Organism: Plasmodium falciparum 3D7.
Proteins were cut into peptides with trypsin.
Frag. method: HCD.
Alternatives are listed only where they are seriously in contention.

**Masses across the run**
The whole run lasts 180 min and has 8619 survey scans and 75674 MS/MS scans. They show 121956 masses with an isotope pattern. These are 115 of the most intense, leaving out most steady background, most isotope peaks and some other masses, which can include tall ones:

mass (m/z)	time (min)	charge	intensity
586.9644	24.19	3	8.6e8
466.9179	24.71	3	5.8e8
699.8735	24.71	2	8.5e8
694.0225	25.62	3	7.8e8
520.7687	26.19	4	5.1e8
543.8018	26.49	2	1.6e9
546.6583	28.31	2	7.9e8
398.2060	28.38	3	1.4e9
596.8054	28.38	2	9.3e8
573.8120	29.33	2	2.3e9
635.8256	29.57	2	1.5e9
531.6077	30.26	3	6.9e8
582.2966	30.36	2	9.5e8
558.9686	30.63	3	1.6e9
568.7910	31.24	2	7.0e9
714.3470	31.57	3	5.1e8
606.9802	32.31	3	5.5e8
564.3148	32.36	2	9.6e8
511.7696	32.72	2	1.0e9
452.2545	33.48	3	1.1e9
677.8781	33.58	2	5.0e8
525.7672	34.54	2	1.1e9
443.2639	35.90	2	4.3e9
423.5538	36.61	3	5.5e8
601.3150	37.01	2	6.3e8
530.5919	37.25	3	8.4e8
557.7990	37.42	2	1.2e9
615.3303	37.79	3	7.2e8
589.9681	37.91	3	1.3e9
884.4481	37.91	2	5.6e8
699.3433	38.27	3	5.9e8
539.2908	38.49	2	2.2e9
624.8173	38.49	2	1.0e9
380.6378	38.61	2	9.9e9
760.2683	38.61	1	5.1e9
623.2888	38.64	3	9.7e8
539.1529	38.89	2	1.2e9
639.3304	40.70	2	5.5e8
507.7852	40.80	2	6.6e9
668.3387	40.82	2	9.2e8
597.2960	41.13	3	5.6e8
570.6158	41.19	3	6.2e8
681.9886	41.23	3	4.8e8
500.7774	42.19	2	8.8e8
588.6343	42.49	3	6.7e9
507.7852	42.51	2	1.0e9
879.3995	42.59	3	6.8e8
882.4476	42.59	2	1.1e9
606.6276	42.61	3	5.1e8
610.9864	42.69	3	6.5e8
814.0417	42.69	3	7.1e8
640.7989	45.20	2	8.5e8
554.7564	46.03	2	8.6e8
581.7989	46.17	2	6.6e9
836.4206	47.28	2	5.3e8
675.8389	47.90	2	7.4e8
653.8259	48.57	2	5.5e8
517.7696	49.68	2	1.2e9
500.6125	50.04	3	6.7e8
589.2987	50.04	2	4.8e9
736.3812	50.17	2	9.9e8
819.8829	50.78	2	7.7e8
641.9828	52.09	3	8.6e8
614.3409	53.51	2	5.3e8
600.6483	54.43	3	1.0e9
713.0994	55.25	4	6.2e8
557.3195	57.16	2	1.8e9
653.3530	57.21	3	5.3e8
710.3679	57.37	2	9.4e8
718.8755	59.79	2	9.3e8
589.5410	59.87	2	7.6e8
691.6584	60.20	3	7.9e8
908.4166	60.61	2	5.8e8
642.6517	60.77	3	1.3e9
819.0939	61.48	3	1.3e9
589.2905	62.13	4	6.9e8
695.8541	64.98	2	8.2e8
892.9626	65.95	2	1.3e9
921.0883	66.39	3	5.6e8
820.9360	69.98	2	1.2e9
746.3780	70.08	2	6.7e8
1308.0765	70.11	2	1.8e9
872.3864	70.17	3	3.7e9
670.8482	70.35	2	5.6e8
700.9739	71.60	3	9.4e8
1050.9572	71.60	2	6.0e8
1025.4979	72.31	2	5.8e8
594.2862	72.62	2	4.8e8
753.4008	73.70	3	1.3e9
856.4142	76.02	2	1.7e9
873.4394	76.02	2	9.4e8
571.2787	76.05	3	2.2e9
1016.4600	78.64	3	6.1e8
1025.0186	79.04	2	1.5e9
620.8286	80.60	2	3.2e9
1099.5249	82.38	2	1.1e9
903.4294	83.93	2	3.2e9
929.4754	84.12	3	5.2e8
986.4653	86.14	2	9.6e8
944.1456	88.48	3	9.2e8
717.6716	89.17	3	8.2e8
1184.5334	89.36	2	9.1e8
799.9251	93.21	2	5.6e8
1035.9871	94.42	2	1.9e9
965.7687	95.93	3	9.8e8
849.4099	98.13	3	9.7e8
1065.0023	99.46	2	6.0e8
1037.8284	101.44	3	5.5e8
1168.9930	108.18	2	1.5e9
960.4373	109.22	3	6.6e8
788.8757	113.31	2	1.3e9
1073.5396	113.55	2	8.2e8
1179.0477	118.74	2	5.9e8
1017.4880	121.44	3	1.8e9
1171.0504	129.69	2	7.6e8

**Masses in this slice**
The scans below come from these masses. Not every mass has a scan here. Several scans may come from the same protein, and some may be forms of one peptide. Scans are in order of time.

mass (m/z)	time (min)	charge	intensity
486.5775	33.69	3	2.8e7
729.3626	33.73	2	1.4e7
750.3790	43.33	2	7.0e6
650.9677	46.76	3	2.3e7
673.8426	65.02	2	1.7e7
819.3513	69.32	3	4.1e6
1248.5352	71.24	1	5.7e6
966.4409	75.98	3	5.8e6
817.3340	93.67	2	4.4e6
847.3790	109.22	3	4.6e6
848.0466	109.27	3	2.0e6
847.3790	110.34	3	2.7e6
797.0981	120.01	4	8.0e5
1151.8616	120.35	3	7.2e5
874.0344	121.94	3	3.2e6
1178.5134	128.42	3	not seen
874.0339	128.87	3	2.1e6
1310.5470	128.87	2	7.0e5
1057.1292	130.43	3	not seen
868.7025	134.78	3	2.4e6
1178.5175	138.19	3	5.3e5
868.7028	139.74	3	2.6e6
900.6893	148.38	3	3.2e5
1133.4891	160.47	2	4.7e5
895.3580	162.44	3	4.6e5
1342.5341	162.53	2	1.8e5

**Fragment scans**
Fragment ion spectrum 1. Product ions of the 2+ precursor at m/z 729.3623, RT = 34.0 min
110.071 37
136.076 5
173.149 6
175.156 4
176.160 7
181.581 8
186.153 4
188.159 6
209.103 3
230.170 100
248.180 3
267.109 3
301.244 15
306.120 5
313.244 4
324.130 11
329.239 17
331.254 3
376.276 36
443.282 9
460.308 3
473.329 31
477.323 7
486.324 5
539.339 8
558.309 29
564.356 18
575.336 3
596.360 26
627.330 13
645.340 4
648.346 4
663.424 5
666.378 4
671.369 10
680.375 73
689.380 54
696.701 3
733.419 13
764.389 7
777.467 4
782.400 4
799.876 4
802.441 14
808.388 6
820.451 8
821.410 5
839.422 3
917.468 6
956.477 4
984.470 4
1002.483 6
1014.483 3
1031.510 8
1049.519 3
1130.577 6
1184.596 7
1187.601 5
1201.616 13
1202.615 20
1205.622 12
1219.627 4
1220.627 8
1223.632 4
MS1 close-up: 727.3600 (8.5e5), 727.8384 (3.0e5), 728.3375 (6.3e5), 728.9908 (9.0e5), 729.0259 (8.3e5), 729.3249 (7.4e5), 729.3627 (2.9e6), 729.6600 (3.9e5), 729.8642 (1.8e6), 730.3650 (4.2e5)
Leading candidate: [TMT6plex]-VNDS[Phospho]HGYK[TMT6plex] (99%)
Interpreted peaks:
- 376.276: y1 +K[TMT6plex]
- 539.339: y2 +Y
- 596.360: y3 +G
- 733.419: y4 +H
- 329.239: b1 +[TMT6plex]-V
- 443.282: b2 +N
- 558.309: b3 +D
- 802.441: y5-H3PO4
- 917.468: y6-H3PO4
- 1031.510: y7-H3PO4
- 627.330: b4-H3PO4
- 764.389: b5-H3PO4
- 821.410: b6-H3PO4
- 984.470: b7-H3PO4
- 301.244: a1
- 680.375: p-H3PO4^2
- 110.071: immonium H
- 136.076: immonium Y
- 230.170: intact tag

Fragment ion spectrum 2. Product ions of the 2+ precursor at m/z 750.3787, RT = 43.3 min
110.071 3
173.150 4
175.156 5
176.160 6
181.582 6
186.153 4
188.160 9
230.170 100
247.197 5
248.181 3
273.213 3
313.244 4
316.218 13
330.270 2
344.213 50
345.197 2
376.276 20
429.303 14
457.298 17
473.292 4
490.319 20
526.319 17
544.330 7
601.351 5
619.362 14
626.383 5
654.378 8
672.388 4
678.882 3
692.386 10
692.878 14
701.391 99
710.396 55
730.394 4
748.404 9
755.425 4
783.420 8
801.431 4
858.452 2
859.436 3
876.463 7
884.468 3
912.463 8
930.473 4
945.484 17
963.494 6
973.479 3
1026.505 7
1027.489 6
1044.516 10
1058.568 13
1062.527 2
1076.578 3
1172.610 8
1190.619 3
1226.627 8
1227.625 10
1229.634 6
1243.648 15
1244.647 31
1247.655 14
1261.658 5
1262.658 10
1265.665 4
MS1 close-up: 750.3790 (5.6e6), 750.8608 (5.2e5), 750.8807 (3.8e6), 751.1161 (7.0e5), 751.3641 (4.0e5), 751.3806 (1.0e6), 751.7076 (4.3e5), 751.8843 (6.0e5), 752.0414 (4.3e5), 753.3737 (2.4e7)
Leading candidate: [TMT6plex]-NLS[Phospho]QEENK[TMT6plex] (99%)
Interpreted peaks:
- 376.276: y1 +K[TMT6plex]
- 490.319: y2 +N
- 619.362: y3 +E
- 748.404: y4 +E
- 876.463: y5 +Q
- 344.213: b1 +[TMT6plex]-N
- 457.298: b2 +L
- 473.292: y2-NH3
- 601.351: y3-H2O
- 730.394: y4-H2O
- 858.452: y5-H2O
- 859.436: y5-NH3
- 945.484: y6-H3PO4
- 1058.568: y7-H3PO4
- 526.319: b3-H3PO4
- 654.378: b4-H3PO4
- 783.420: b5-H3PO4
- 912.463: b6-H3PO4
- 1026.505: b7-H3PO4
- 316.218: a1
- 429.303: a2
- 701.391: p-H3PO4^2
- 230.170: intact tag

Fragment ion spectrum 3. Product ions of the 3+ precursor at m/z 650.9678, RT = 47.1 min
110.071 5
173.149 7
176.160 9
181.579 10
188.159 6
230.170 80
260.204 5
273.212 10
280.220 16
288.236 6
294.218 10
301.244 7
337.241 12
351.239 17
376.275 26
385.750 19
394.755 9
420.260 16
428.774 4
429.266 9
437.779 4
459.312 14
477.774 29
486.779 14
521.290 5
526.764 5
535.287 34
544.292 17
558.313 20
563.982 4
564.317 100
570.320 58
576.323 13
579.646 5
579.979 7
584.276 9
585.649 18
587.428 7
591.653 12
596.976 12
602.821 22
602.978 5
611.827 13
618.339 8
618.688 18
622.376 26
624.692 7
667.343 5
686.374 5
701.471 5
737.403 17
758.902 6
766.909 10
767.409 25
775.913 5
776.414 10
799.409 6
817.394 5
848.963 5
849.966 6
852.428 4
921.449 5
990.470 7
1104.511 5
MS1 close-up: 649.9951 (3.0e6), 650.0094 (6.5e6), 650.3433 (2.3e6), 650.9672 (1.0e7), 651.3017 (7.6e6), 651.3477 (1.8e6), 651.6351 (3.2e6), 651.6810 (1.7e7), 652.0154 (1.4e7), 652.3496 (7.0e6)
Leading candidate: [TMT6plex]-K[TMT6plex]NS[Phospho]SDDY[Phospho]M[Oxidation]K[TMT6plex] (35%); [TMT6plex]-K[TMT6plex]NSS[Phospho]DDY[Phospho]M[Oxidation]K[TMT6plex] (35%); [TMT6plex]-K[TMT6plex]NS[Phospho]S[Phospho]DDYM[Oxidation]K[TMT6plex] (30%)
Localization is not certain.
Interpreted peaks, taking the likeliest candidate:
- 376.275: y1 +K[TMT6plex]
- 587.428: b1 +[TMT6plex]-K[TMT6plex]
- 294.218: b1^2
- 701.471: b2 +N
- 351.239: b2^2
- 459.312: y2-CH4SO
- 385.750: b3-H3PO4^2
- 429.266: b4-H3PO4^2
- 486.779: b5-H3PO4^2
- 526.764: b5-H2O^2
- 544.292: b6-H3PO4^2
- 584.276: b6-H2O^2
- 230.170: intact tag

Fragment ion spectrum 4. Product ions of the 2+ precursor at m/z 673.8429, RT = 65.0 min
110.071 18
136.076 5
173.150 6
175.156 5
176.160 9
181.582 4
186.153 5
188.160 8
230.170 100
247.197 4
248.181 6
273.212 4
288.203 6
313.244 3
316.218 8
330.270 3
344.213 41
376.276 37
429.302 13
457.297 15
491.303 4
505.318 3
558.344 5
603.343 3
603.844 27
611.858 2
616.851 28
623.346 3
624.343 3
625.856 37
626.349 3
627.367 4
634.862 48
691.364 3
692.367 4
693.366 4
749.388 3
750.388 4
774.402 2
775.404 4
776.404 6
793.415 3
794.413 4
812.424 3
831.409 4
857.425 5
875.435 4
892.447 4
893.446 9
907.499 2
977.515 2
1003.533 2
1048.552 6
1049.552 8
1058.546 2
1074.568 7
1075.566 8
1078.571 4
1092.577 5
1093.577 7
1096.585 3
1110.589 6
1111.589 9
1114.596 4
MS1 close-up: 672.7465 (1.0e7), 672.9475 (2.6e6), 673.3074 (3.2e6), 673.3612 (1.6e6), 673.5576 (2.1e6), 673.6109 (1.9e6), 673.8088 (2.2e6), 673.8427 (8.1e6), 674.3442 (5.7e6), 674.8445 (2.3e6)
Leading candidate: [TMT6plex]-NITS[Phospho]MDK[TMT6plex] (98%)
Interpreted peaks:
- 376.276: y1 +K[TMT6plex]
- 491.303: y2 +D
- 344.213: b1 +[TMT6plex]-N
- 457.297: b2 +I
- 558.344: b3 +T
- 691.364: y4-H3PO4
- 627.367: b4-H3PO4
- 316.218: a1
- 429.302: a2
- 230.170: intact tag

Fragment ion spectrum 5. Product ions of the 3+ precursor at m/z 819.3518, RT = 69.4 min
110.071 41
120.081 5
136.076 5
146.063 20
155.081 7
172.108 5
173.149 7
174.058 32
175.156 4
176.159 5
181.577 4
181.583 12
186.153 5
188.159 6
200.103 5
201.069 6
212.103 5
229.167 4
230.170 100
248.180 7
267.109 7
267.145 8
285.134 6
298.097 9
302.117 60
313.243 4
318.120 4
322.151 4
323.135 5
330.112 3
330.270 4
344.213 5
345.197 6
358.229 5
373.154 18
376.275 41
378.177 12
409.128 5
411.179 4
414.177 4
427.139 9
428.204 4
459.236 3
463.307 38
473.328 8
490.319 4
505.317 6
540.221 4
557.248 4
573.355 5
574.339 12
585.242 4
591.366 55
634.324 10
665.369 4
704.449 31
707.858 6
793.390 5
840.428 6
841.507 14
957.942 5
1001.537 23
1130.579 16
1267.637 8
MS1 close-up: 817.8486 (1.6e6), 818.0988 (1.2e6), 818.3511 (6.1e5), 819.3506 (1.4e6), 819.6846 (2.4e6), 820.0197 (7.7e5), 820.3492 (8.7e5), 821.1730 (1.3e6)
Leading candidate: [Acetyl]-MQAAS[Phospho]MEGNFHEC[Carbamidomethyl]HIQSK[TMT6plex] (99%)
Interpreted peaks:
- 376.275: y1 +K[TMT6plex]
- 463.307: y2 +S
- 591.366: y3 +Q
- 704.449: y4 +I
- 841.507: y5 +H
- 1001.537: y6 +C[Carbamidomethyl]
- 1130.579: y7 +E
- 1267.637: y8 +H
- 634.324: y8^2
- 707.858: y9^2 +F
- 793.390: y11^2 +GN
- 174.058: b1 +[Acetyl]-M
- 302.117: b2 +Q
- 373.154: b3 +A
- 573.355: y3-H2O
- 574.339: y3-NH3
- 344.213: y4-NH3^2
- 957.942: y14-H3PO4^2
- 146.063: a1
- 172.108: int QA-CO
- 200.103: int QA
- 267.109: int HE
- 285.134: int FH
- 298.097: int C[Carbamidomethyl]H
- 409.128: int HEC[Carbamidomethyl]-H2O
- 411.179: int C[Carbamidomethyl]HI
- 414.177: int FHE
- 427.139: int HEC[Carbamidomethyl]
- 540.221: int EC[Carbamidomethyl]HI
- 110.071: immonium H
- 120.081: immonium F
- 230.170: intact tag

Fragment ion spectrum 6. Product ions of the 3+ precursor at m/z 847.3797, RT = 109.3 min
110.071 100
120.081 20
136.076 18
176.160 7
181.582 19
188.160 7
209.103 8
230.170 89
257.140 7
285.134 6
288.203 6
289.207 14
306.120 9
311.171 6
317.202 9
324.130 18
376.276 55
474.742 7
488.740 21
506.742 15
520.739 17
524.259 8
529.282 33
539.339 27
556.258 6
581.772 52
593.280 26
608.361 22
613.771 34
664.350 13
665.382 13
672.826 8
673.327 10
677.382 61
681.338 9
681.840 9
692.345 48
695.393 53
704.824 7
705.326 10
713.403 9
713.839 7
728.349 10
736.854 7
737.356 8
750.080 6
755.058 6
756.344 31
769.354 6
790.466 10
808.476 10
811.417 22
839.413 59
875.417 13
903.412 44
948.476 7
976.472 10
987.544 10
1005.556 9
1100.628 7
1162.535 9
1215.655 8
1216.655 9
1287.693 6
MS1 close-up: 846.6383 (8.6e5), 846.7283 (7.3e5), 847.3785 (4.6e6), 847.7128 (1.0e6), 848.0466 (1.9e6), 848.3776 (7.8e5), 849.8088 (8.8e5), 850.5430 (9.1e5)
Leading candidate: [TMT6plex]-SM[Oxidation]EYFHADIS[Phospho]QISS[Phospho]YK[TMT6plex] (90%); [TMT6plex]-SM[Oxidation]EYFHADIS[Phospho]QIS[Phospho]SYK[TMT6plex] (5%)
Localization is not certain.
Interpreted peaks, taking the likeliest candidate:
- 376.276: y1 +K[TMT6plex]
- 539.339: y2 +Y
- 317.202: b1 +[TMT6plex]-S
- 593.280: b3 +M[Oxidation]E
- 756.344: b4 +Y
- 903.412: b5 +F
- 520.739: b6^2 +H
- 556.258: b7^2 +A
- 613.771: b8^2 +D
- 608.361: y3-H3PO4
- 695.393: y4-H3PO4
- 808.476: y5-H3PO4
- 529.282: b3-CH4SO
- 692.345: b4-CH4SO
- 839.413: b5-CH4SO
- 976.472: b6-CH4SO
- 1162.535: b8-CH4SO
- 704.824: b10-H3PO4^2
- 289.207: a1
- 728.349: a4
- 875.417: a5
- 209.103: int HA
- 257.140: int FH-CO
- 285.134: int FH
- 324.130: int HAD
- 110.071: immonium H
- 120.081: immonium F
- 136.076: immonium Y
- 230.170: intact tag
- 705.326: b10-H3PO4^2 isotope

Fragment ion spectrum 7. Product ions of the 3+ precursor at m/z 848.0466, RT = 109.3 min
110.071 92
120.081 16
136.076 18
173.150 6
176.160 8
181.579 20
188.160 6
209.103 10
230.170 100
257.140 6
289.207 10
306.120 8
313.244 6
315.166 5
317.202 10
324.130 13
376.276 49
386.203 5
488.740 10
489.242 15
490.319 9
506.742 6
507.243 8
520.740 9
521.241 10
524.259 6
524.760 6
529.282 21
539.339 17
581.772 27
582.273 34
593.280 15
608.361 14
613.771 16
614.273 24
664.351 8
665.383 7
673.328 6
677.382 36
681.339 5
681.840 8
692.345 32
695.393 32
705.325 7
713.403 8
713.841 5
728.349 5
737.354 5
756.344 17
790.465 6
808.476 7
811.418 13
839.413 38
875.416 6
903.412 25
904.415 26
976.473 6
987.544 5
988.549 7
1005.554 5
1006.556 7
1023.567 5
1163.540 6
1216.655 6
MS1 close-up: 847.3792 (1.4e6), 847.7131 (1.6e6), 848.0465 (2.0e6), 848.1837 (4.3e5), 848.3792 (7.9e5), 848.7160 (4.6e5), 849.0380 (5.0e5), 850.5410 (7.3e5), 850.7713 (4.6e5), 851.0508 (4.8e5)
Leading candidate: [TMT6plex]-SM[Oxidation]EYFHADIS[Phospho]QISS[Phospho]YK[TMT6plex] selected as M+2 (90%); [TMT6plex]-SM[Oxidation]EYFHADIS[Phospho]QIS[Phospho]SYK[TMT6plex] selected as M+2 (5%)
Localization is not certain.
Interpreted peaks, taking the likeliest candidate:
- 376.276: y1 +K[TMT6plex]
- 539.339: y2 +Y
- 317.202: b1 +[TMT6plex]-S
- 593.280: b3 +M[Oxidation]E
- 756.344: b4 +Y
- 903.412: b5 +F
- 520.740: b6^2 +H
- 613.771: b8^2 +AD
- 608.361: y3-H3PO4
- 695.393: y4-H3PO4
- 808.476: y5-H3PO4
- 529.282: b3-CH4SO
- 692.345: b4-CH4SO
- 839.413: b5-CH4SO
- 976.473: b6-CH4SO
- 289.207: a1
- 728.349: a4
- 875.416: a5
- 324.130: int HAD
- 110.071: immonium H
- 120.081: immonium F
- 136.076: immonium Y
- 230.170: intact tag
- 521.241: b6^2 isotope
- 614.273: b8^2 isotope
- 904.415: b5 isotope

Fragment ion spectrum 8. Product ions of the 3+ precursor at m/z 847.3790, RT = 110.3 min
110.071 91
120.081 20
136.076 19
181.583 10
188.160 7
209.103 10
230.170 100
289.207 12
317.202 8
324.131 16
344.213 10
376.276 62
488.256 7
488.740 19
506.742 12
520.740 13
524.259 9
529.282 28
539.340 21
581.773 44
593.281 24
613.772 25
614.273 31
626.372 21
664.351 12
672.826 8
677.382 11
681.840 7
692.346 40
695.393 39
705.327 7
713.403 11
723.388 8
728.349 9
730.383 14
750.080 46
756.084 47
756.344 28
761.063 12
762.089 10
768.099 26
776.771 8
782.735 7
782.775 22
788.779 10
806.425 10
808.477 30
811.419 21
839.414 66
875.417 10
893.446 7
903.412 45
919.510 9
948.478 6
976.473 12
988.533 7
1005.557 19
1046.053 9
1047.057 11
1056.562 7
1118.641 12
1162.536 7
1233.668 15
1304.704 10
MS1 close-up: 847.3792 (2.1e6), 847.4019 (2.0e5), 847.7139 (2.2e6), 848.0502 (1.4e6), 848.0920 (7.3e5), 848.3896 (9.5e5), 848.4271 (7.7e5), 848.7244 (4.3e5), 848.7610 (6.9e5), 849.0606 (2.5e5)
The same precursor as scan 6. A modification may sit on another residue here, which would move the fragments between the two sites. Recurring here: scan 6's b1, b3, b4, b5, b6^2, b8^2, y1 and y2.
Leading candidate: [TMT6plex]-SM[Oxidation]EYFHADIS[Phospho]QIS[Phospho]SYK[TMT6plex] (95%)
Interpreted peaks:
- 376.276: y1 +K[TMT6plex]
- 539.340: y2 +Y
- 626.372: y3 +S
- 317.202: b1 +[TMT6plex]-S
- 593.281: b3 +M[Oxidation]E
- 756.344: b4 +Y
- 903.412: b5 +F
- 520.740: b6^2 +H
- 613.772: b8^2 +AD
- 695.393: y4-H3PO4
- 808.477: y5-H3PO4
- 529.282: b3-CH4SO
- 692.346: b4-CH4SO
- 839.414: b5-CH4SO
- 976.473: b6-CH4SO
- 1162.536: b8-CH4SO
- 289.207: a1
- 728.349: a4
- 875.417: a5
- 324.131: int HAD
- 110.071: immonium H
- 120.081: immonium F
- 136.076: immonium Y
- 230.170: intact tag
- 614.273: b8^2 isotope

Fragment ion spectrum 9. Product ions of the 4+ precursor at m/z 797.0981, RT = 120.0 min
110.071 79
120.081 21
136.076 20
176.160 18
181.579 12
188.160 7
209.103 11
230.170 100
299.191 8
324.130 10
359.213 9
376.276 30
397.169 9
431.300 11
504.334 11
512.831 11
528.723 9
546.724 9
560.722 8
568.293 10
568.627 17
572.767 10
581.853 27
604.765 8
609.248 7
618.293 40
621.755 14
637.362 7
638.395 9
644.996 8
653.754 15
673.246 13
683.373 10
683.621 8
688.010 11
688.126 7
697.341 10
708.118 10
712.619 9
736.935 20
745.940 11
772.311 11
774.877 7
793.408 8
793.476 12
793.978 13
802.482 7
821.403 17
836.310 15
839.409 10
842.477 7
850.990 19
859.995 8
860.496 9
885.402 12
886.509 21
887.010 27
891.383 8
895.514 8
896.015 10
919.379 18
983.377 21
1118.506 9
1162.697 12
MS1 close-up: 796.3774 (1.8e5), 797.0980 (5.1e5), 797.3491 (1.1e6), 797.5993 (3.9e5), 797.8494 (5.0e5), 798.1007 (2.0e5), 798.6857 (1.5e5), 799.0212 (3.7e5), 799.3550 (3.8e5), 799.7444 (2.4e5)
Leading candidate: [TMT6plex]-S[Phospho]M[Oxidation]EYFHADIS[Phospho]QIS[Phospho]S[Phospho]YK[TMT6plex]QK[TMT6plex] (80%); [TMT6plex]-S[Phospho]M[Oxidation]EYFHADISQIS[Phospho]S[Phospho]Y[Phospho]K[TMT6plex]QK[TMT6plex] (10%); [TMT6plex]-S[Phospho]M[Oxidation]EYFHADIS[Phospho]QIS[Phospho]SY[Phospho]K[TMT6plex]QK[TMT6plex] (5%)
Localization is not certain.
Interpreted peaks, taking the likeliest candidate:
- 376.276: y1 +K[TMT6plex]
- 504.334: y2 +Q
- 431.300: y3^2 +K[TMT6plex]
- 512.831: y4^2 +Y
- 397.169: b1 +[TMT6plex]-S[Phospho]
- 673.246: b3 +M[Oxidation]E
- 836.310: b4 +Y
- 983.377: b5 +F
- 560.722: b6^2 +H
- 653.754: b8^2 +AD
- 609.248: b3-CH4SO
- 772.311: b4-CH4SO
- 885.402: b5-H3PO4
- 919.379: b5-CH4SO
- 604.765: b8-H3PO4^2
- 324.130: int HAD
- 110.071: immonium H
- 120.081: immonium F
- 136.076: immonium Y
- 230.170: intact tag

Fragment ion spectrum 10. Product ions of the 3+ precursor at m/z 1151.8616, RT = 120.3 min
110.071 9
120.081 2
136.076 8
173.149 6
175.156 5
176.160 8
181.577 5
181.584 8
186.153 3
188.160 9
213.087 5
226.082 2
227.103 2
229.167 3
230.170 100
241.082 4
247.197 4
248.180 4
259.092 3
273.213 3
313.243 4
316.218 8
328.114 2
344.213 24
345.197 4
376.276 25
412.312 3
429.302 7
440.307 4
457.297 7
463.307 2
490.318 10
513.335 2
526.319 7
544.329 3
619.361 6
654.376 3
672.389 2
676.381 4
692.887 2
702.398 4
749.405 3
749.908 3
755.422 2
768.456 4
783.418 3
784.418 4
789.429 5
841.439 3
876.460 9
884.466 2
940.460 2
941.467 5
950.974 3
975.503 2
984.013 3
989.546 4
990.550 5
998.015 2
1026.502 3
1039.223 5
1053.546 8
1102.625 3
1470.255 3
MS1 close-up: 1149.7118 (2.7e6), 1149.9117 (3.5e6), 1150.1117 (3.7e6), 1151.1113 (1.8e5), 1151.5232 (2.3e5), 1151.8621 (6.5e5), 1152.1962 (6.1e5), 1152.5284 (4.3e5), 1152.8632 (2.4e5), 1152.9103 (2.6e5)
Leading candidate: none found

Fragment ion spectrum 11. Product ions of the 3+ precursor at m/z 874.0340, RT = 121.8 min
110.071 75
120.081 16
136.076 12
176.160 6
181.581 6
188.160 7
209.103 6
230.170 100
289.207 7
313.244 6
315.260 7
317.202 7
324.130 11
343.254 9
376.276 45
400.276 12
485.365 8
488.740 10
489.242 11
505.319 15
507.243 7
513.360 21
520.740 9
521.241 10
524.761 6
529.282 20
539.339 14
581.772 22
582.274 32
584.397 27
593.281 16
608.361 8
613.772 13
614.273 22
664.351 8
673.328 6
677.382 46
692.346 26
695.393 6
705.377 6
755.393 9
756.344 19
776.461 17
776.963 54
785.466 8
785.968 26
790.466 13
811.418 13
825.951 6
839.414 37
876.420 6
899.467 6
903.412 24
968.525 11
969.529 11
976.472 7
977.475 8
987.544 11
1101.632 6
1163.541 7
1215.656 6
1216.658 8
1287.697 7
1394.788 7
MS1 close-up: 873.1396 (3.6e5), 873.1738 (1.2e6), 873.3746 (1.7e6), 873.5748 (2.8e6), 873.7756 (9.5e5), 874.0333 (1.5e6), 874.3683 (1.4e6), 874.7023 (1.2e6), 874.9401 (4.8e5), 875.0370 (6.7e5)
Compared with scan 6, this peptide measures about 79.96 Da heavier. Recurring here: scan 6's b1, b3, b4, b5, b6^2, b8^2, y1 and y2.
Leading candidate: [TMT6plex]-SM[Oxidation]EYFHADIS[Phospho]QIS[Phospho]S[Phospho]YK[TMT6plex] (75%)
Interpreted peaks:
- 376.276: y1 +K[TMT6plex]
- 539.339: y2 +Y
- 317.202: b1 +[TMT6plex]-S
- 593.281: b3 +M[Oxidation]E
- 756.344: b4 +Y
- 903.412: b5 +F
- 520.740: b6^2 +H
- 613.772: b8^2 +AD
- 608.361: y3-H3PO4
- 529.282: b3-CH4SO
- 692.346: b4-CH4SO
- 839.414: b5-CH4SO
- 976.472: b6-CH4SO
- 289.207: a1
- 324.130: int HAD
- 110.071: immonium H
- 120.081: immonium F
- 136.076: immonium Y
- 230.170: intact tag
- 521.241: b6^2 isotope
- 977.475: b6-CH4SO isotope

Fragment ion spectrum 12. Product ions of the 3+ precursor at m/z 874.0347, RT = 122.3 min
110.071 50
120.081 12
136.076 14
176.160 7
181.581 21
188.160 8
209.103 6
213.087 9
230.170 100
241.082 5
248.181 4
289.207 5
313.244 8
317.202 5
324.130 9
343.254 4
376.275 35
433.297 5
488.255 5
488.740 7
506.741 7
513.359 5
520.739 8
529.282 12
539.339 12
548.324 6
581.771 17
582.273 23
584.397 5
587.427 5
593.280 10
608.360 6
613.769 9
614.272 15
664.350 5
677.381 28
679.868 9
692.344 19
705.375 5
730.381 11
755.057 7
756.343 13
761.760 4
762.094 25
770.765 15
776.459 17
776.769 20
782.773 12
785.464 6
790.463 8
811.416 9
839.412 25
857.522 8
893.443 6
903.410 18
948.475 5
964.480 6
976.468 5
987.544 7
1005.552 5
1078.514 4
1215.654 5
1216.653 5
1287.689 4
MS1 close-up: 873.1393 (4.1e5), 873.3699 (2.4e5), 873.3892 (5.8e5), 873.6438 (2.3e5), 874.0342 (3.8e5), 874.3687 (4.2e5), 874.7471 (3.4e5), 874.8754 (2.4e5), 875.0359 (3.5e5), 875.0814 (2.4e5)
Against scan 6, the neutral mass is about 79.97 Da heavier. The peaks in common include that scan's b1, b3, b4, b5, b6^2, b8^2, y1 and y2.
Leading candidate: [TMT6plex]-SM[Oxidation]EYFHADIS[Phospho]QIS[Phospho]S[Phospho]YK[TMT6plex] (75%)
Interpreted peaks:
- 376.275: y1 +K[TMT6plex]
- 539.339: y2 +Y
- 317.202: b1 +[TMT6plex]-S
- 593.280: b3 +M[Oxidation]E
- 756.343: b4 +Y
- 903.410: b5 +F
- 520.739: b6^2 +H
- 613.769: b8^2 +AD
- 608.360: y3-H3PO4
- 529.282: b3-CH4SO
- 692.344: b4-CH4SO
- 839.412: b5-CH4SO
- 976.468: b6-CH4SO
- 289.207: a1
- 324.130: int HAD
- 110.071: immonium H
- 120.081: immonium F
- 136.076: immonium Y
- 230.170: intact tag

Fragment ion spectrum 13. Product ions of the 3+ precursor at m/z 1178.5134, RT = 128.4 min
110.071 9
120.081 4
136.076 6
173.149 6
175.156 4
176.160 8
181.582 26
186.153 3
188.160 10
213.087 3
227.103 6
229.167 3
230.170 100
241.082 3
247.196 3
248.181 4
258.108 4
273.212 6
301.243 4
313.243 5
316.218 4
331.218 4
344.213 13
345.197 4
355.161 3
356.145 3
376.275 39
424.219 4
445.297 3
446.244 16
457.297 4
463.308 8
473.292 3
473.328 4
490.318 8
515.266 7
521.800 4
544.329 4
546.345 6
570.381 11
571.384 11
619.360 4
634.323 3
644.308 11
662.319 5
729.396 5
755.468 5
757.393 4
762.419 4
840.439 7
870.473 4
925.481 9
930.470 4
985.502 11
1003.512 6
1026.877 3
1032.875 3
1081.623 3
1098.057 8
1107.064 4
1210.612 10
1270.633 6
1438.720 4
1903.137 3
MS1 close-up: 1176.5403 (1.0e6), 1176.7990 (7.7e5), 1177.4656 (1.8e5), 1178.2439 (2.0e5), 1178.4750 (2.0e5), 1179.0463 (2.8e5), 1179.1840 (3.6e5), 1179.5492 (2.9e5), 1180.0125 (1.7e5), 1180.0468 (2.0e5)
Leading candidate: [TMT6plex]-NLSQEENK[TMT6plex]NS[Phospho]NMS[Phospho]LLLS[Phospho]S[Phospho]M[Oxidation]ENK[TMT6plex] (45%); [TMT6plex]-NLSQEENK[TMT6plex]NS[Phospho]NM[Oxidation]S[Phospho]LLLS[Phospho]S[Phospho]MENK[TMT6plex] (35%)
Localization is not certain.
Interpreted peaks, taking the likeliest candidate:
- 376.275: y1 +K[TMT6plex]
- 490.318: y2 +N
- 619.360: y3 +E
- 344.213: b1 +[TMT6plex]-N
- 457.297: b2 +L
- 544.329: b3 +S
- 930.470: b6 +QEE
- 473.292: y2-NH3
- 316.218: a1
- 230.170: intact tag

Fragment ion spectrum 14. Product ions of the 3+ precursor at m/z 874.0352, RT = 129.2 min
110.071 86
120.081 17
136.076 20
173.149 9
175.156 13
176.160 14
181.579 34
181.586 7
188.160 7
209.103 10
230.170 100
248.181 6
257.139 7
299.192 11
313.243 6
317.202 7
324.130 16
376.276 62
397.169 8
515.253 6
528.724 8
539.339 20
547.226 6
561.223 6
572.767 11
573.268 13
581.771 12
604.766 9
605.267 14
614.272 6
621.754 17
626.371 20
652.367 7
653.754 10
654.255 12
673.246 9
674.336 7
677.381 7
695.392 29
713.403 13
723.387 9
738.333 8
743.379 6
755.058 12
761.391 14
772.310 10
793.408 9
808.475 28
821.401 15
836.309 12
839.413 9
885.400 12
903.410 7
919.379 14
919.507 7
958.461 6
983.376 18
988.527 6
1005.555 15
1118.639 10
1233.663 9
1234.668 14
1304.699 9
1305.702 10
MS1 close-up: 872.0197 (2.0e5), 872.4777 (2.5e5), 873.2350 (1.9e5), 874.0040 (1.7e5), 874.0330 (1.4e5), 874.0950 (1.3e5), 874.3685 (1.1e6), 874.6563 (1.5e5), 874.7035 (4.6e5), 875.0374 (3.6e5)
Relative to scan 6, this peptide measures about 79.97 Da heavier. Recurring here: that scan's y1 and y2. Moved by the same mass, divided by the ion's charge: that scan's b1 to 397.169, b3 to 673.246, b4 to 836.309, b5 to 983.376, b8^2 to 653.754.
Leading candidate: [TMT6plex]-S[Phospho]M[Oxidation]EYFHADIS[Phospho]QIS[Phospho]SYK[TMT6plex] (95%)
Interpreted peaks:
- 376.276: y1 +K[TMT6plex]
- 539.339: y2 +Y
- 626.371: y3 +S
- 397.169: b1 +[TMT6plex]-S[Phospho]
- 673.246: b3 +M[Oxidation]E
- 836.309: b4 +Y
- 983.376: b5 +F
- 653.754: b8^2 +HAD
- 695.392: y4-H3PO4
- 808.475: y5-H3PO4
- 738.333: b4-H3PO4
- 772.310: b4-CH4SO
- 885.400: b5-H3PO4
- 919.379: b5-CH4SO
- 604.766: b8-H3PO4^2
- 324.130: int HAD
- 110.071: immonium H
- 120.081: immonium F
- 136.076: immonium Y
- 230.170: intact tag
- 605.267: b8-H3PO4^2 isotope
- 654.255: b8^2 isotope

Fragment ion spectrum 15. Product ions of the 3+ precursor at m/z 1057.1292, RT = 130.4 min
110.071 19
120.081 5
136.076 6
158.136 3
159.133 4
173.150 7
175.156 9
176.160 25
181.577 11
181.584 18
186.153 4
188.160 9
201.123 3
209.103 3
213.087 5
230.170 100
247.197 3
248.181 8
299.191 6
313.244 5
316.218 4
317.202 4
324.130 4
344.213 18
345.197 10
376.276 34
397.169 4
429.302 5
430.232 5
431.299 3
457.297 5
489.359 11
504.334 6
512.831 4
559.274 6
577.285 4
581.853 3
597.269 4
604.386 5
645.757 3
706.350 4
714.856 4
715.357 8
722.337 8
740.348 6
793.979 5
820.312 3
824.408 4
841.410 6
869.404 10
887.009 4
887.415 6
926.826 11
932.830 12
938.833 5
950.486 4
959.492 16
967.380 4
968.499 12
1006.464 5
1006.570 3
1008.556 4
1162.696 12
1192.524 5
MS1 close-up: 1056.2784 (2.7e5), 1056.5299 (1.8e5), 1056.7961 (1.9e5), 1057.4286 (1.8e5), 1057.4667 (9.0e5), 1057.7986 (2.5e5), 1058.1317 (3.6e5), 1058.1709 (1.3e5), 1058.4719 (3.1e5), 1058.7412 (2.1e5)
Leading candidate: [TMT6plex]-S[Phospho]MEYFHADIS[Phospho]QIS[Phospho]S[Phospho]YK[TMT6plex]QK[TMT6plex] (70%); [TMT6plex]-S[Phospho]MEYFHADISQIS[Phospho]S[Phospho]Y[Phospho]K[TMT6plex]QK[TMT6plex] (10%); [TMT6plex]-S[Phospho]MEYFHADIS[Phospho]QIS[Phospho]SY[Phospho]K[TMT6plex]QK[TMT6plex] (10%); [TMT6plex]-S[Phospho]MEYFHADIS[Phospho]QISS[Phospho]Y[Phospho]K[TMT6plex]QK[TMT6plex] (5%)
Localization is not certain.
Interpreted peaks, taking the likeliest candidate:
- 376.276: y1 +K[TMT6plex]
- 504.334: y2 +Q
- 431.299: y3^2 +K[TMT6plex]
- 512.831: y4^2 +Y
- 397.169: b1 +[TMT6plex]-S[Phospho]
- 820.312: b4 +MEY
- 967.380: b5 +F
- 645.757: b8^2 +HAD
- 430.232: b2-H3PO4
- 559.274: b3-H3PO4
- 722.337: b4-H3PO4
- 869.404: b5-H3PO4
- 1006.464: b6-H3PO4
- 1192.524: b8-H3PO4
- 324.130: int HAD
- 110.071: immonium H
- 120.081: immonium F
- 136.076: immonium Y
- 230.170: intact tag

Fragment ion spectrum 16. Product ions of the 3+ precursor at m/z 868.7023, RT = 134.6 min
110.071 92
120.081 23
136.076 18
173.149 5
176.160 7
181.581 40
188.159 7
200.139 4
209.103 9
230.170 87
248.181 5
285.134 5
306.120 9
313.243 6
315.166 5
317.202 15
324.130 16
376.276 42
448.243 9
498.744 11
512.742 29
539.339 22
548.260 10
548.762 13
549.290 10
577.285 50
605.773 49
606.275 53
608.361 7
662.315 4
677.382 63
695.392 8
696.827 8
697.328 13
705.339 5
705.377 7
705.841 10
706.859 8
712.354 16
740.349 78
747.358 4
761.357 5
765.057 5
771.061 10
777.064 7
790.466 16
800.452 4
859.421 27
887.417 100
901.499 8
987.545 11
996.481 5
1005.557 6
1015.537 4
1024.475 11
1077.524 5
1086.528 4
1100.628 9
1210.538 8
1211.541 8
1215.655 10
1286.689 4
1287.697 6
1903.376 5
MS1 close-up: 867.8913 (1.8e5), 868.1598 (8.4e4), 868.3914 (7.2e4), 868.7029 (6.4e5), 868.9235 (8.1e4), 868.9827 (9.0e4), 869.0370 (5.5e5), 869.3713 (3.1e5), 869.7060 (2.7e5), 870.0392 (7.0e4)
Against scan 6, this peptide measures about 63.97 Da heavier. Recurring here: scan 6's b1, y1 and y2.
Leading candidate: [TMT6plex]-SMEYFHADIS[Phospho]QIS[Phospho]S[Phospho]YK[TMT6plex] (99%)
Interpreted peaks:
- 376.276: y1 +K[TMT6plex]
- 539.339: y2 +Y
- 317.202: b1 +[TMT6plex]-S
- 448.243: b2 +M
- 577.285: b3 +E
- 740.349: b4 +Y
- 887.417: b5 +F
- 1024.475: b6 +H
- 512.742: b6^2
- 548.260: b7^2 +A
- 1210.538: b8 +D
- 605.773: b8^2
- 662.315: b9^2 +I
- 608.361: y3-H3PO4
- 696.827: b10-H3PO4^2
- 549.290: a3
- 712.354: a4
- 859.421: a5
- 996.481: a6
- 209.103: int HA
- 285.134: int FH
- 324.130: int HAD
- 110.071: immonium H
- 120.081: immonium F
- 136.076: immonium Y
- 230.170: intact tag
- 548.762: b7^2 isotope
- 606.275: b8^2 isotope
- 1211.541: b8 isotope

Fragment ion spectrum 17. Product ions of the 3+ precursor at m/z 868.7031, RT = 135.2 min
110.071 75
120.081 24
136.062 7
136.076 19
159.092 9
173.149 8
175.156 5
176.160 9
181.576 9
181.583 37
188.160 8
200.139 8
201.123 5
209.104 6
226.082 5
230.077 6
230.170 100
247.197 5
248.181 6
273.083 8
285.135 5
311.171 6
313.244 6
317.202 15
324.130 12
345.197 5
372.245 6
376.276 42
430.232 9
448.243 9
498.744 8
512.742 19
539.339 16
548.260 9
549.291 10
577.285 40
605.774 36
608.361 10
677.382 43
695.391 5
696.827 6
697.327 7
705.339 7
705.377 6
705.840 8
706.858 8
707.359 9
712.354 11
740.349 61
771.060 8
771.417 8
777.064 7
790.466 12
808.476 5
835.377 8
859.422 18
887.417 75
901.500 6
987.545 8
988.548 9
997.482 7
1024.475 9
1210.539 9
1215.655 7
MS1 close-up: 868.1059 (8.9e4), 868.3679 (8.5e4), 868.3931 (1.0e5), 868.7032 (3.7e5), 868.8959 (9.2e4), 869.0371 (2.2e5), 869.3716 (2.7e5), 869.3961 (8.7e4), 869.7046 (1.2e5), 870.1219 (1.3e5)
The same precursor as scan 16. Recurring here: that scan's b5, b6, b6^2, b7^2, b8, b8^2, y1 and y2.
Leading candidate: [TMT6plex]-SMEYFHADIS[Phospho]QIS[Phospho]S[Phospho]YK[TMT6plex] (99%)
Interpreted peaks:
- 376.276: y1 +K[TMT6plex]
- 539.339: y2 +Y
- 317.202: b1 +[TMT6plex]-S
- 448.243: b2 +M
- 577.285: b3 +E
- 740.349: b4 +Y
- 887.417: b5 +F
- 1024.475: b6 +H
- 512.742: b6^2
- 548.260: b7^2 +A
- 1210.539: b8 +D
- 605.774: b8^2
- 608.361: y3-H3PO4
- 430.232: b2-H2O
- 696.827: b10-H3PO4^2
- 549.291: a3
- 712.354: a4
- 859.422: a5
- 209.104: int HA
- 285.135: int FH
- 324.130: int HAD
- 110.071: immonium H
- 120.081: immonium F
- 136.076: immonium Y
- 230.170: intact tag
- 697.327: b10-H3PO4^2 isotope

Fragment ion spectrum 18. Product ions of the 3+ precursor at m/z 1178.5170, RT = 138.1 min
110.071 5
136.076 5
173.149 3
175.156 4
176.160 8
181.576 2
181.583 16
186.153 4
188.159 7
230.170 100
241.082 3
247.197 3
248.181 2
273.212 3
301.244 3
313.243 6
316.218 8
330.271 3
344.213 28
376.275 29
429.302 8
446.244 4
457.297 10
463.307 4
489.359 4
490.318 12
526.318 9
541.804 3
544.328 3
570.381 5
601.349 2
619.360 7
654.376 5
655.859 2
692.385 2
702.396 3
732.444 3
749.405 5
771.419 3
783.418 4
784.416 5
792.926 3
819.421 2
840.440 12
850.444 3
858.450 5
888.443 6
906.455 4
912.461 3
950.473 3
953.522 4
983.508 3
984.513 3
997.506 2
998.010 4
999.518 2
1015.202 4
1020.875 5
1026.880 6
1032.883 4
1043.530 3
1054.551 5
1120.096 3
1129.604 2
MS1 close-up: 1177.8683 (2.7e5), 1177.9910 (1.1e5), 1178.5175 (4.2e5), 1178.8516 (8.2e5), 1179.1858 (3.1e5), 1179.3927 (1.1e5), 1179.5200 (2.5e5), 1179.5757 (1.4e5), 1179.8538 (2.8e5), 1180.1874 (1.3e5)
Relative to scan 2, this peptide measures about 2033.79 Da heavier. The peaks in common include scan 2's b1, b2, y1, y2 and y3.
Leading candidate: [TMT6plex]-NLS[Phospho]QEENK[TMT6plex]NSNMS[Phospho]LLLS[Phospho]S[Phospho]M[Oxidation]ENK[TMT6plex] (60%); [TMT6plex]-NLS[Phospho]QEENK[TMT6plex]NS[Phospho]NMSLLLS[Phospho]S[Phospho]M[Oxidation]ENK[TMT6plex] (10%); [TMT6plex]-NLS[Phospho]QEENK[TMT6plex]NS[Phospho]NMS[Phospho]LLLS[Phospho]SM[Oxidation]ENK[TMT6plex] (5%); [TMT6plex]-NLS[Phospho]QEENK[TMT6plex]NS[Phospho]NMS[Phospho]LLLSS[Phospho]M[Oxidation]ENK[TMT6plex] (5%)
Localization is not certain.
Interpreted peaks, taking the likeliest candidate:
- 376.275: y1 +K[TMT6plex]
- 490.318: y2 +N
- 619.360: y3 +E
- 344.213: b1 +[TMT6plex]-N
- 457.297: b2 +L
- 601.349: y3-H2O
- 702.396: y4-CH4SO
- 526.318: b3-H3PO4
- 654.376: b4-H3PO4
- 783.418: b5-H3PO4
- 912.461: b6-H3PO4
- 692.385: b8-H3PO4^2
- 749.405: b9-H3PO4^2
- 792.926: b10-H3PO4^2
- 316.218: a1
- 429.302: a2
- 230.170: intact tag

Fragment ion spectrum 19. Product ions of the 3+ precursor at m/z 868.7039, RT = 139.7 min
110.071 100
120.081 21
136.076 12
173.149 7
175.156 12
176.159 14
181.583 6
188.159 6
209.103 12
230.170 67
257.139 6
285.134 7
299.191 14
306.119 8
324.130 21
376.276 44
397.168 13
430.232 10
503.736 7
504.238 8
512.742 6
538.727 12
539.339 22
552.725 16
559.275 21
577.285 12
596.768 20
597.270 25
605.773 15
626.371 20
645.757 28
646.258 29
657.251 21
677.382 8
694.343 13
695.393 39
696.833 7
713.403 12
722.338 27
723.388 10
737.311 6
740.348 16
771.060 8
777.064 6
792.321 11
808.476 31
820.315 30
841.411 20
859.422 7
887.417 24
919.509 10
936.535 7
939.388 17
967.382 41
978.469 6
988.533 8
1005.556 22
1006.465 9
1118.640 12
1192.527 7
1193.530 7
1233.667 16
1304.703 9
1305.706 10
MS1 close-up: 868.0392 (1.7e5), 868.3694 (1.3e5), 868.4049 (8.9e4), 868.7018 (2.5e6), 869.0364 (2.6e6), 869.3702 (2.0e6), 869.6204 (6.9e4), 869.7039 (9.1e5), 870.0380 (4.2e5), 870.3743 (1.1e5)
Leading candidate: unidentified

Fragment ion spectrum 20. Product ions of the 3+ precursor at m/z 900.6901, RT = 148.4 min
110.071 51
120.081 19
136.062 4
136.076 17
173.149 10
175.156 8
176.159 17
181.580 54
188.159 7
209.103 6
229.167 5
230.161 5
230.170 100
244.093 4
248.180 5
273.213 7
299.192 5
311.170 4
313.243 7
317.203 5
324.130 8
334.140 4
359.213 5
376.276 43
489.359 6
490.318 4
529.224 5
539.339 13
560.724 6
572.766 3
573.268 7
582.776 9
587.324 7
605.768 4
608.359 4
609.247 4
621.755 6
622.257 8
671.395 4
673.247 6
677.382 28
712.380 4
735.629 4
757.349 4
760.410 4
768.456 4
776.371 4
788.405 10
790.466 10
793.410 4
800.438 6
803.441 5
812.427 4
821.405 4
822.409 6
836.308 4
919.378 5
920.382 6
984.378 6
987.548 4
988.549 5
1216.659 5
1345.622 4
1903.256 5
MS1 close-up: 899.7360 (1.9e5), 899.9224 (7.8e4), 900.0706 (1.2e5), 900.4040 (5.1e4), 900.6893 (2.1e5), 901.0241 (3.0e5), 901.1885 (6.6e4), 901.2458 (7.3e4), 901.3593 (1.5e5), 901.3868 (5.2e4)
Relative to scan 14, the neutral mass is about 79.96 Da heavier. Recurring here: scan 14's b4, y1 and y2.
Leading candidate: [TMT6plex]-SM[Oxidation]EY[Phospho]FHADIS[Phospho]QIS[Phospho]S[Phospho]YK[TMT6plex] (60%); [TMT6plex]-S[Phospho]M[Oxidation]EYFHADIS[Phospho]QIS[Phospho]S[Phospho]YK[TMT6plex] (10%)
Localization is not certain.
Interpreted peaks, taking the likeliest candidate:
- 376.276: y1 +K[TMT6plex]
- 539.339: y2 +Y
- 317.203: b1 +[TMT6plex]-S
- 836.308: b4 +M[Oxidation]EY[Phospho]
- 560.724: b6^2 +FH
- 608.359: y3-H3PO4
- 919.378: b5-CH4SO
- 324.130: int HAD
- 110.071: immonium H
- 120.081: immonium F
- 136.076: immonium Y
- 230.170: intact tag
- 920.382: b5-CH4SO isotope

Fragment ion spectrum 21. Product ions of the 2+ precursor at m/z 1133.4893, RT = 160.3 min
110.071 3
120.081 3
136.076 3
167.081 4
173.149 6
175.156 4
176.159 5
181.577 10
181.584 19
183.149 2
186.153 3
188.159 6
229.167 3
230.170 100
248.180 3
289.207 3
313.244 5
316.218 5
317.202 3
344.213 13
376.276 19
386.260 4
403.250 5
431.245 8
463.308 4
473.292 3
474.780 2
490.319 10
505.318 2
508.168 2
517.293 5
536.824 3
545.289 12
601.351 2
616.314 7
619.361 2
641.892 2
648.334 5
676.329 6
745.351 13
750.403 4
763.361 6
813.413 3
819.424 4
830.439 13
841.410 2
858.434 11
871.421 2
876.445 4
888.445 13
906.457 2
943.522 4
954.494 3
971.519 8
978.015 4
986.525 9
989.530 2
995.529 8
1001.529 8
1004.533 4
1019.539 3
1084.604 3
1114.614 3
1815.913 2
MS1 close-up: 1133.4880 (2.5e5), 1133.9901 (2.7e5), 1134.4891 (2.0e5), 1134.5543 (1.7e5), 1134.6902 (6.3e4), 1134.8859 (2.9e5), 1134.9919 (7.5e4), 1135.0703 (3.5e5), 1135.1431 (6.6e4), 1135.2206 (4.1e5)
Leading candidate: no reliable match

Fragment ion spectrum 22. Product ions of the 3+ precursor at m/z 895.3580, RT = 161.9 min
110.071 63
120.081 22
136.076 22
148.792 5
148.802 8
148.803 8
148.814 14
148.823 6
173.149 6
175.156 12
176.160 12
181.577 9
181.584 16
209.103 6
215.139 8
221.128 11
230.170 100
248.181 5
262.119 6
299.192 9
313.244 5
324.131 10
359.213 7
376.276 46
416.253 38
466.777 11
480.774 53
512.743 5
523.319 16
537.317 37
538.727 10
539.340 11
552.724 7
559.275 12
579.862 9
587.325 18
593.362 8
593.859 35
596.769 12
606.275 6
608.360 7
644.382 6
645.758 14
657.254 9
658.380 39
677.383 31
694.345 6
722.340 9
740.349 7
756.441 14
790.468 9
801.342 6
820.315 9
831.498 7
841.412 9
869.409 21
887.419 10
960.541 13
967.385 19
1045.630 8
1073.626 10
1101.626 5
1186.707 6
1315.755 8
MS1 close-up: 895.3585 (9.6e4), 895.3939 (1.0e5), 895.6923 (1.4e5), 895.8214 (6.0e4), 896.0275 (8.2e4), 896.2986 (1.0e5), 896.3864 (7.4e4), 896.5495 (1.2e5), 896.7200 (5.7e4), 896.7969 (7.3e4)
Against scan 17, this peptide measures about 79.96 Da heavier. Recurring here: scan 17's y1 and y2. Moved by the same mass, divided by the ion's charge: scan 17's b3 to 657.254, b4 to 820.315, b5 to 967.385, b6^2 to 552.724, b8^2 to 645.758.
Leading candidate: [TMT6plex]-S[Phospho]MEYFHADIS[Phospho]QIS[Phospho]S[Phospho]YK[TMT6plex] (95%)
Interpreted peaks:
- 376.276: y1 +K[TMT6plex]
- 539.340: y2 +Y
- 657.254: b3 +[TMT6plex]-S[Phospho]ME
- 820.315: b4 +Y
- 967.385: b5 +F
- 552.724: b6^2 +H
- 645.758: b8^2 +AD
- 608.360: y3-H3PO4
- 559.275: b3-H3PO4
- 722.340: b4-H3PO4
- 869.409: b5-H3PO4
- 596.769: b8-H3PO4^2
- 324.131: int HAD
- 110.071: immonium H
- 120.081: immonium F
- 136.076: immonium Y
- 230.170: intact tag

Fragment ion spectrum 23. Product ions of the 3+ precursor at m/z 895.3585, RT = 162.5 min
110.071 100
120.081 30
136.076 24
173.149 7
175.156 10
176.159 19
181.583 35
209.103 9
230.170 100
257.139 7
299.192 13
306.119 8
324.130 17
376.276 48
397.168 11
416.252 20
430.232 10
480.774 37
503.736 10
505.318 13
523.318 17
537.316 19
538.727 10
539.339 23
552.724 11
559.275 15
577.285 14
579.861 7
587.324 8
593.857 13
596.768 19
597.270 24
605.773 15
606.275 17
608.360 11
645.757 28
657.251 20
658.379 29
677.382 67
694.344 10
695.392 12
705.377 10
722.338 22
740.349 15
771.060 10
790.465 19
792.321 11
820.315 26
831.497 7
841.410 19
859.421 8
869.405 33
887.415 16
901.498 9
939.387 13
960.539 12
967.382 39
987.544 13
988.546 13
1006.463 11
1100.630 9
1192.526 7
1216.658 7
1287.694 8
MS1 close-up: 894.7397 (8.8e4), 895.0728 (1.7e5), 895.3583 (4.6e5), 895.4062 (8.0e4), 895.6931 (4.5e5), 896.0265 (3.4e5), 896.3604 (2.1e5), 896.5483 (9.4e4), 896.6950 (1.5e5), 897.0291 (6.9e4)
Leading candidate: unassigned

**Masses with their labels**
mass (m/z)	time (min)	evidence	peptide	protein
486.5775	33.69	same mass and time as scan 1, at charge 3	[TMT6plex]-VNDS[Phospho]HGYK[TMT6plex]	Major facilitator superfamily domain-containing protein, putative (Q8I611)
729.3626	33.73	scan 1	[TMT6plex]-VNDS[Phospho]HGYK[TMT6plex]	Major facilitator superfamily domain-containing protein, putative (Q8I611)
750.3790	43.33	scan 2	[TMT6plex]-NLS[Phospho]QEENK[TMT6plex]	Major facilitator superfamily domain-containing protein, putative (Q8I611)
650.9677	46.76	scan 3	[TMT6plex]-K[TMT6plex]NS[Phospho]SDDY[Phospho]M[Oxidation]K[TMT6plex] (site uncertain)	Major facilitator superfamily domain-containing protein, putative (Q8I611)
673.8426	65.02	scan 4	[TMT6plex]-NITS[Phospho]MDK[TMT6plex]	Major facilitator superfamily domain-containing protein, putative (Q8I611)
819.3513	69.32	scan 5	[Acetyl]-MQAAS[Phospho]MEGNFHEC[Carbamidomethyl]HIQSK[TMT6plex]	Major facilitator superfamily domain-containing protein, putative (Q8I611)
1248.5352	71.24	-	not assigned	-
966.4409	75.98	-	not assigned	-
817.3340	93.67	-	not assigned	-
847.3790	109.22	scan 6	[TMT6plex]-SM[Oxidation]EYFHADIS[Phospho]QISS[Phospho]YK[TMT6plex] (site uncertain)	Major facilitator superfamily domain-containing protein, putative (Q8I611)
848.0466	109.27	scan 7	[TMT6plex]-SM[Oxidation]EYFHADIS[Phospho]QISS[Phospho]YK[TMT6plex] selected as M+2 (site uncertain)	Major facilitator superfamily domain-containing protein, putative (Q8I611)
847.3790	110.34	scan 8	[TMT6plex]-SM[Oxidation]EYFHADIS[Phospho]QIS[Phospho]SYK[TMT6plex]	Major facilitator superfamily domain-containing protein, putative (Q8I611)
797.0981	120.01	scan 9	[TMT6plex]-S[Phospho]M[Oxidation]EYFHADIS[Phospho]QIS[Phospho]S[Phospho]YK[TMT6plex]QK[TMT6plex] (site uncertain)	Major facilitator superfamily domain-containing protein, putative (Q8I611)
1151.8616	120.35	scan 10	not assigned	-
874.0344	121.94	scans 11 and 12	[TMT6plex]-SM[Oxidation]EYFHADIS[Phospho]QIS[Phospho]S[Phospho]YK[TMT6plex] (uncertain)	Major facilitator superfamily domain-containing protein, putative (Q8I611), if the peptide is right
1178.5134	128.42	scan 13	[TMT6plex]-NLSQEENK[TMT6plex]NS[Phospho]NMS[Phospho]LLLS[Phospho]S[Phospho]M[Oxidation]ENK[TMT6plex] (only a guess)	Major facilitator superfamily domain-containing protein, putative (Q8I611), if the peptide is right
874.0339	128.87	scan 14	[TMT6plex]-S[Phospho]M[Oxidation]EYFHADIS[Phospho]QIS[Phospho]SYK[TMT6plex]	Major facilitator superfamily domain-containing protein, putative (Q8I611)
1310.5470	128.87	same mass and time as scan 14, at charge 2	[TMT6plex]-S[Phospho]M[Oxidation]EYFHADIS[Phospho]QIS[Phospho]SYK[TMT6plex]	Major facilitator superfamily domain-containing protein, putative (Q8I611)
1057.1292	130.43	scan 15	[TMT6plex]-S[Phospho]MEYFHADIS[Phospho]QIS[Phospho]S[Phospho]YK[TMT6plex]QK[TMT6plex] (site uncertain)	Major facilitator superfamily domain-containing protein, putative (Q8I611)
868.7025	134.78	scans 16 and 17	[TMT6plex]-SMEYFHADIS[Phospho]QIS[Phospho]S[Phospho]YK[TMT6plex]	Major facilitator superfamily domain-containing protein, putative (Q8I611)
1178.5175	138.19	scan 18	[TMT6plex]-NLS[Phospho]QEENK[TMT6plex]NSNMS[Phospho]LLLS[Phospho]S[Phospho]M[Oxidation]ENK[TMT6plex] (uncertain)	Major facilitator superfamily domain-containing protein, putative (Q8I611), if the peptide is right
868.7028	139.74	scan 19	not assigned	-
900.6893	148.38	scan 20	[TMT6plex]-SM[Oxidation]EY[Phospho]FHADIS[Phospho]QIS[Phospho]S[Phospho]YK[TMT6plex] (uncertain)	Major facilitator superfamily domain-containing protein, putative (Q8I611), if the peptide is right
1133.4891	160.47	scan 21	not assigned	-
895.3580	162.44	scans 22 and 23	[TMT6plex]-S[Phospho]MEYFHADIS[Phospho]QIS[Phospho]S[Phospho]YK[TMT6plex]	Major facilitator superfamily domain-containing protein, putative (Q8I611)
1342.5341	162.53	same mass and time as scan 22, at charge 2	[TMT6plex]-S[Phospho]MEYFHADIS[Phospho]QIS[Phospho]S[Phospho]YK[TMT6plex]	Major facilitator superfamily domain-containing protein, putative (Q8I611)

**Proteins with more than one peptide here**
- Scans 1, 2, 3, 4, 5, 6, 7, 8, 9, 14, 15, 16, 17 and 22: 7 peptides of Major facilitator superfamily domain-containing protein, putative (PF3D7_1203400, Q8I611). These scans cover residues 1-18, 720-745, 760-774 and 918-926 of its 1250 residues. Scans 11, 12, 13, 18 and 20 may belong here too.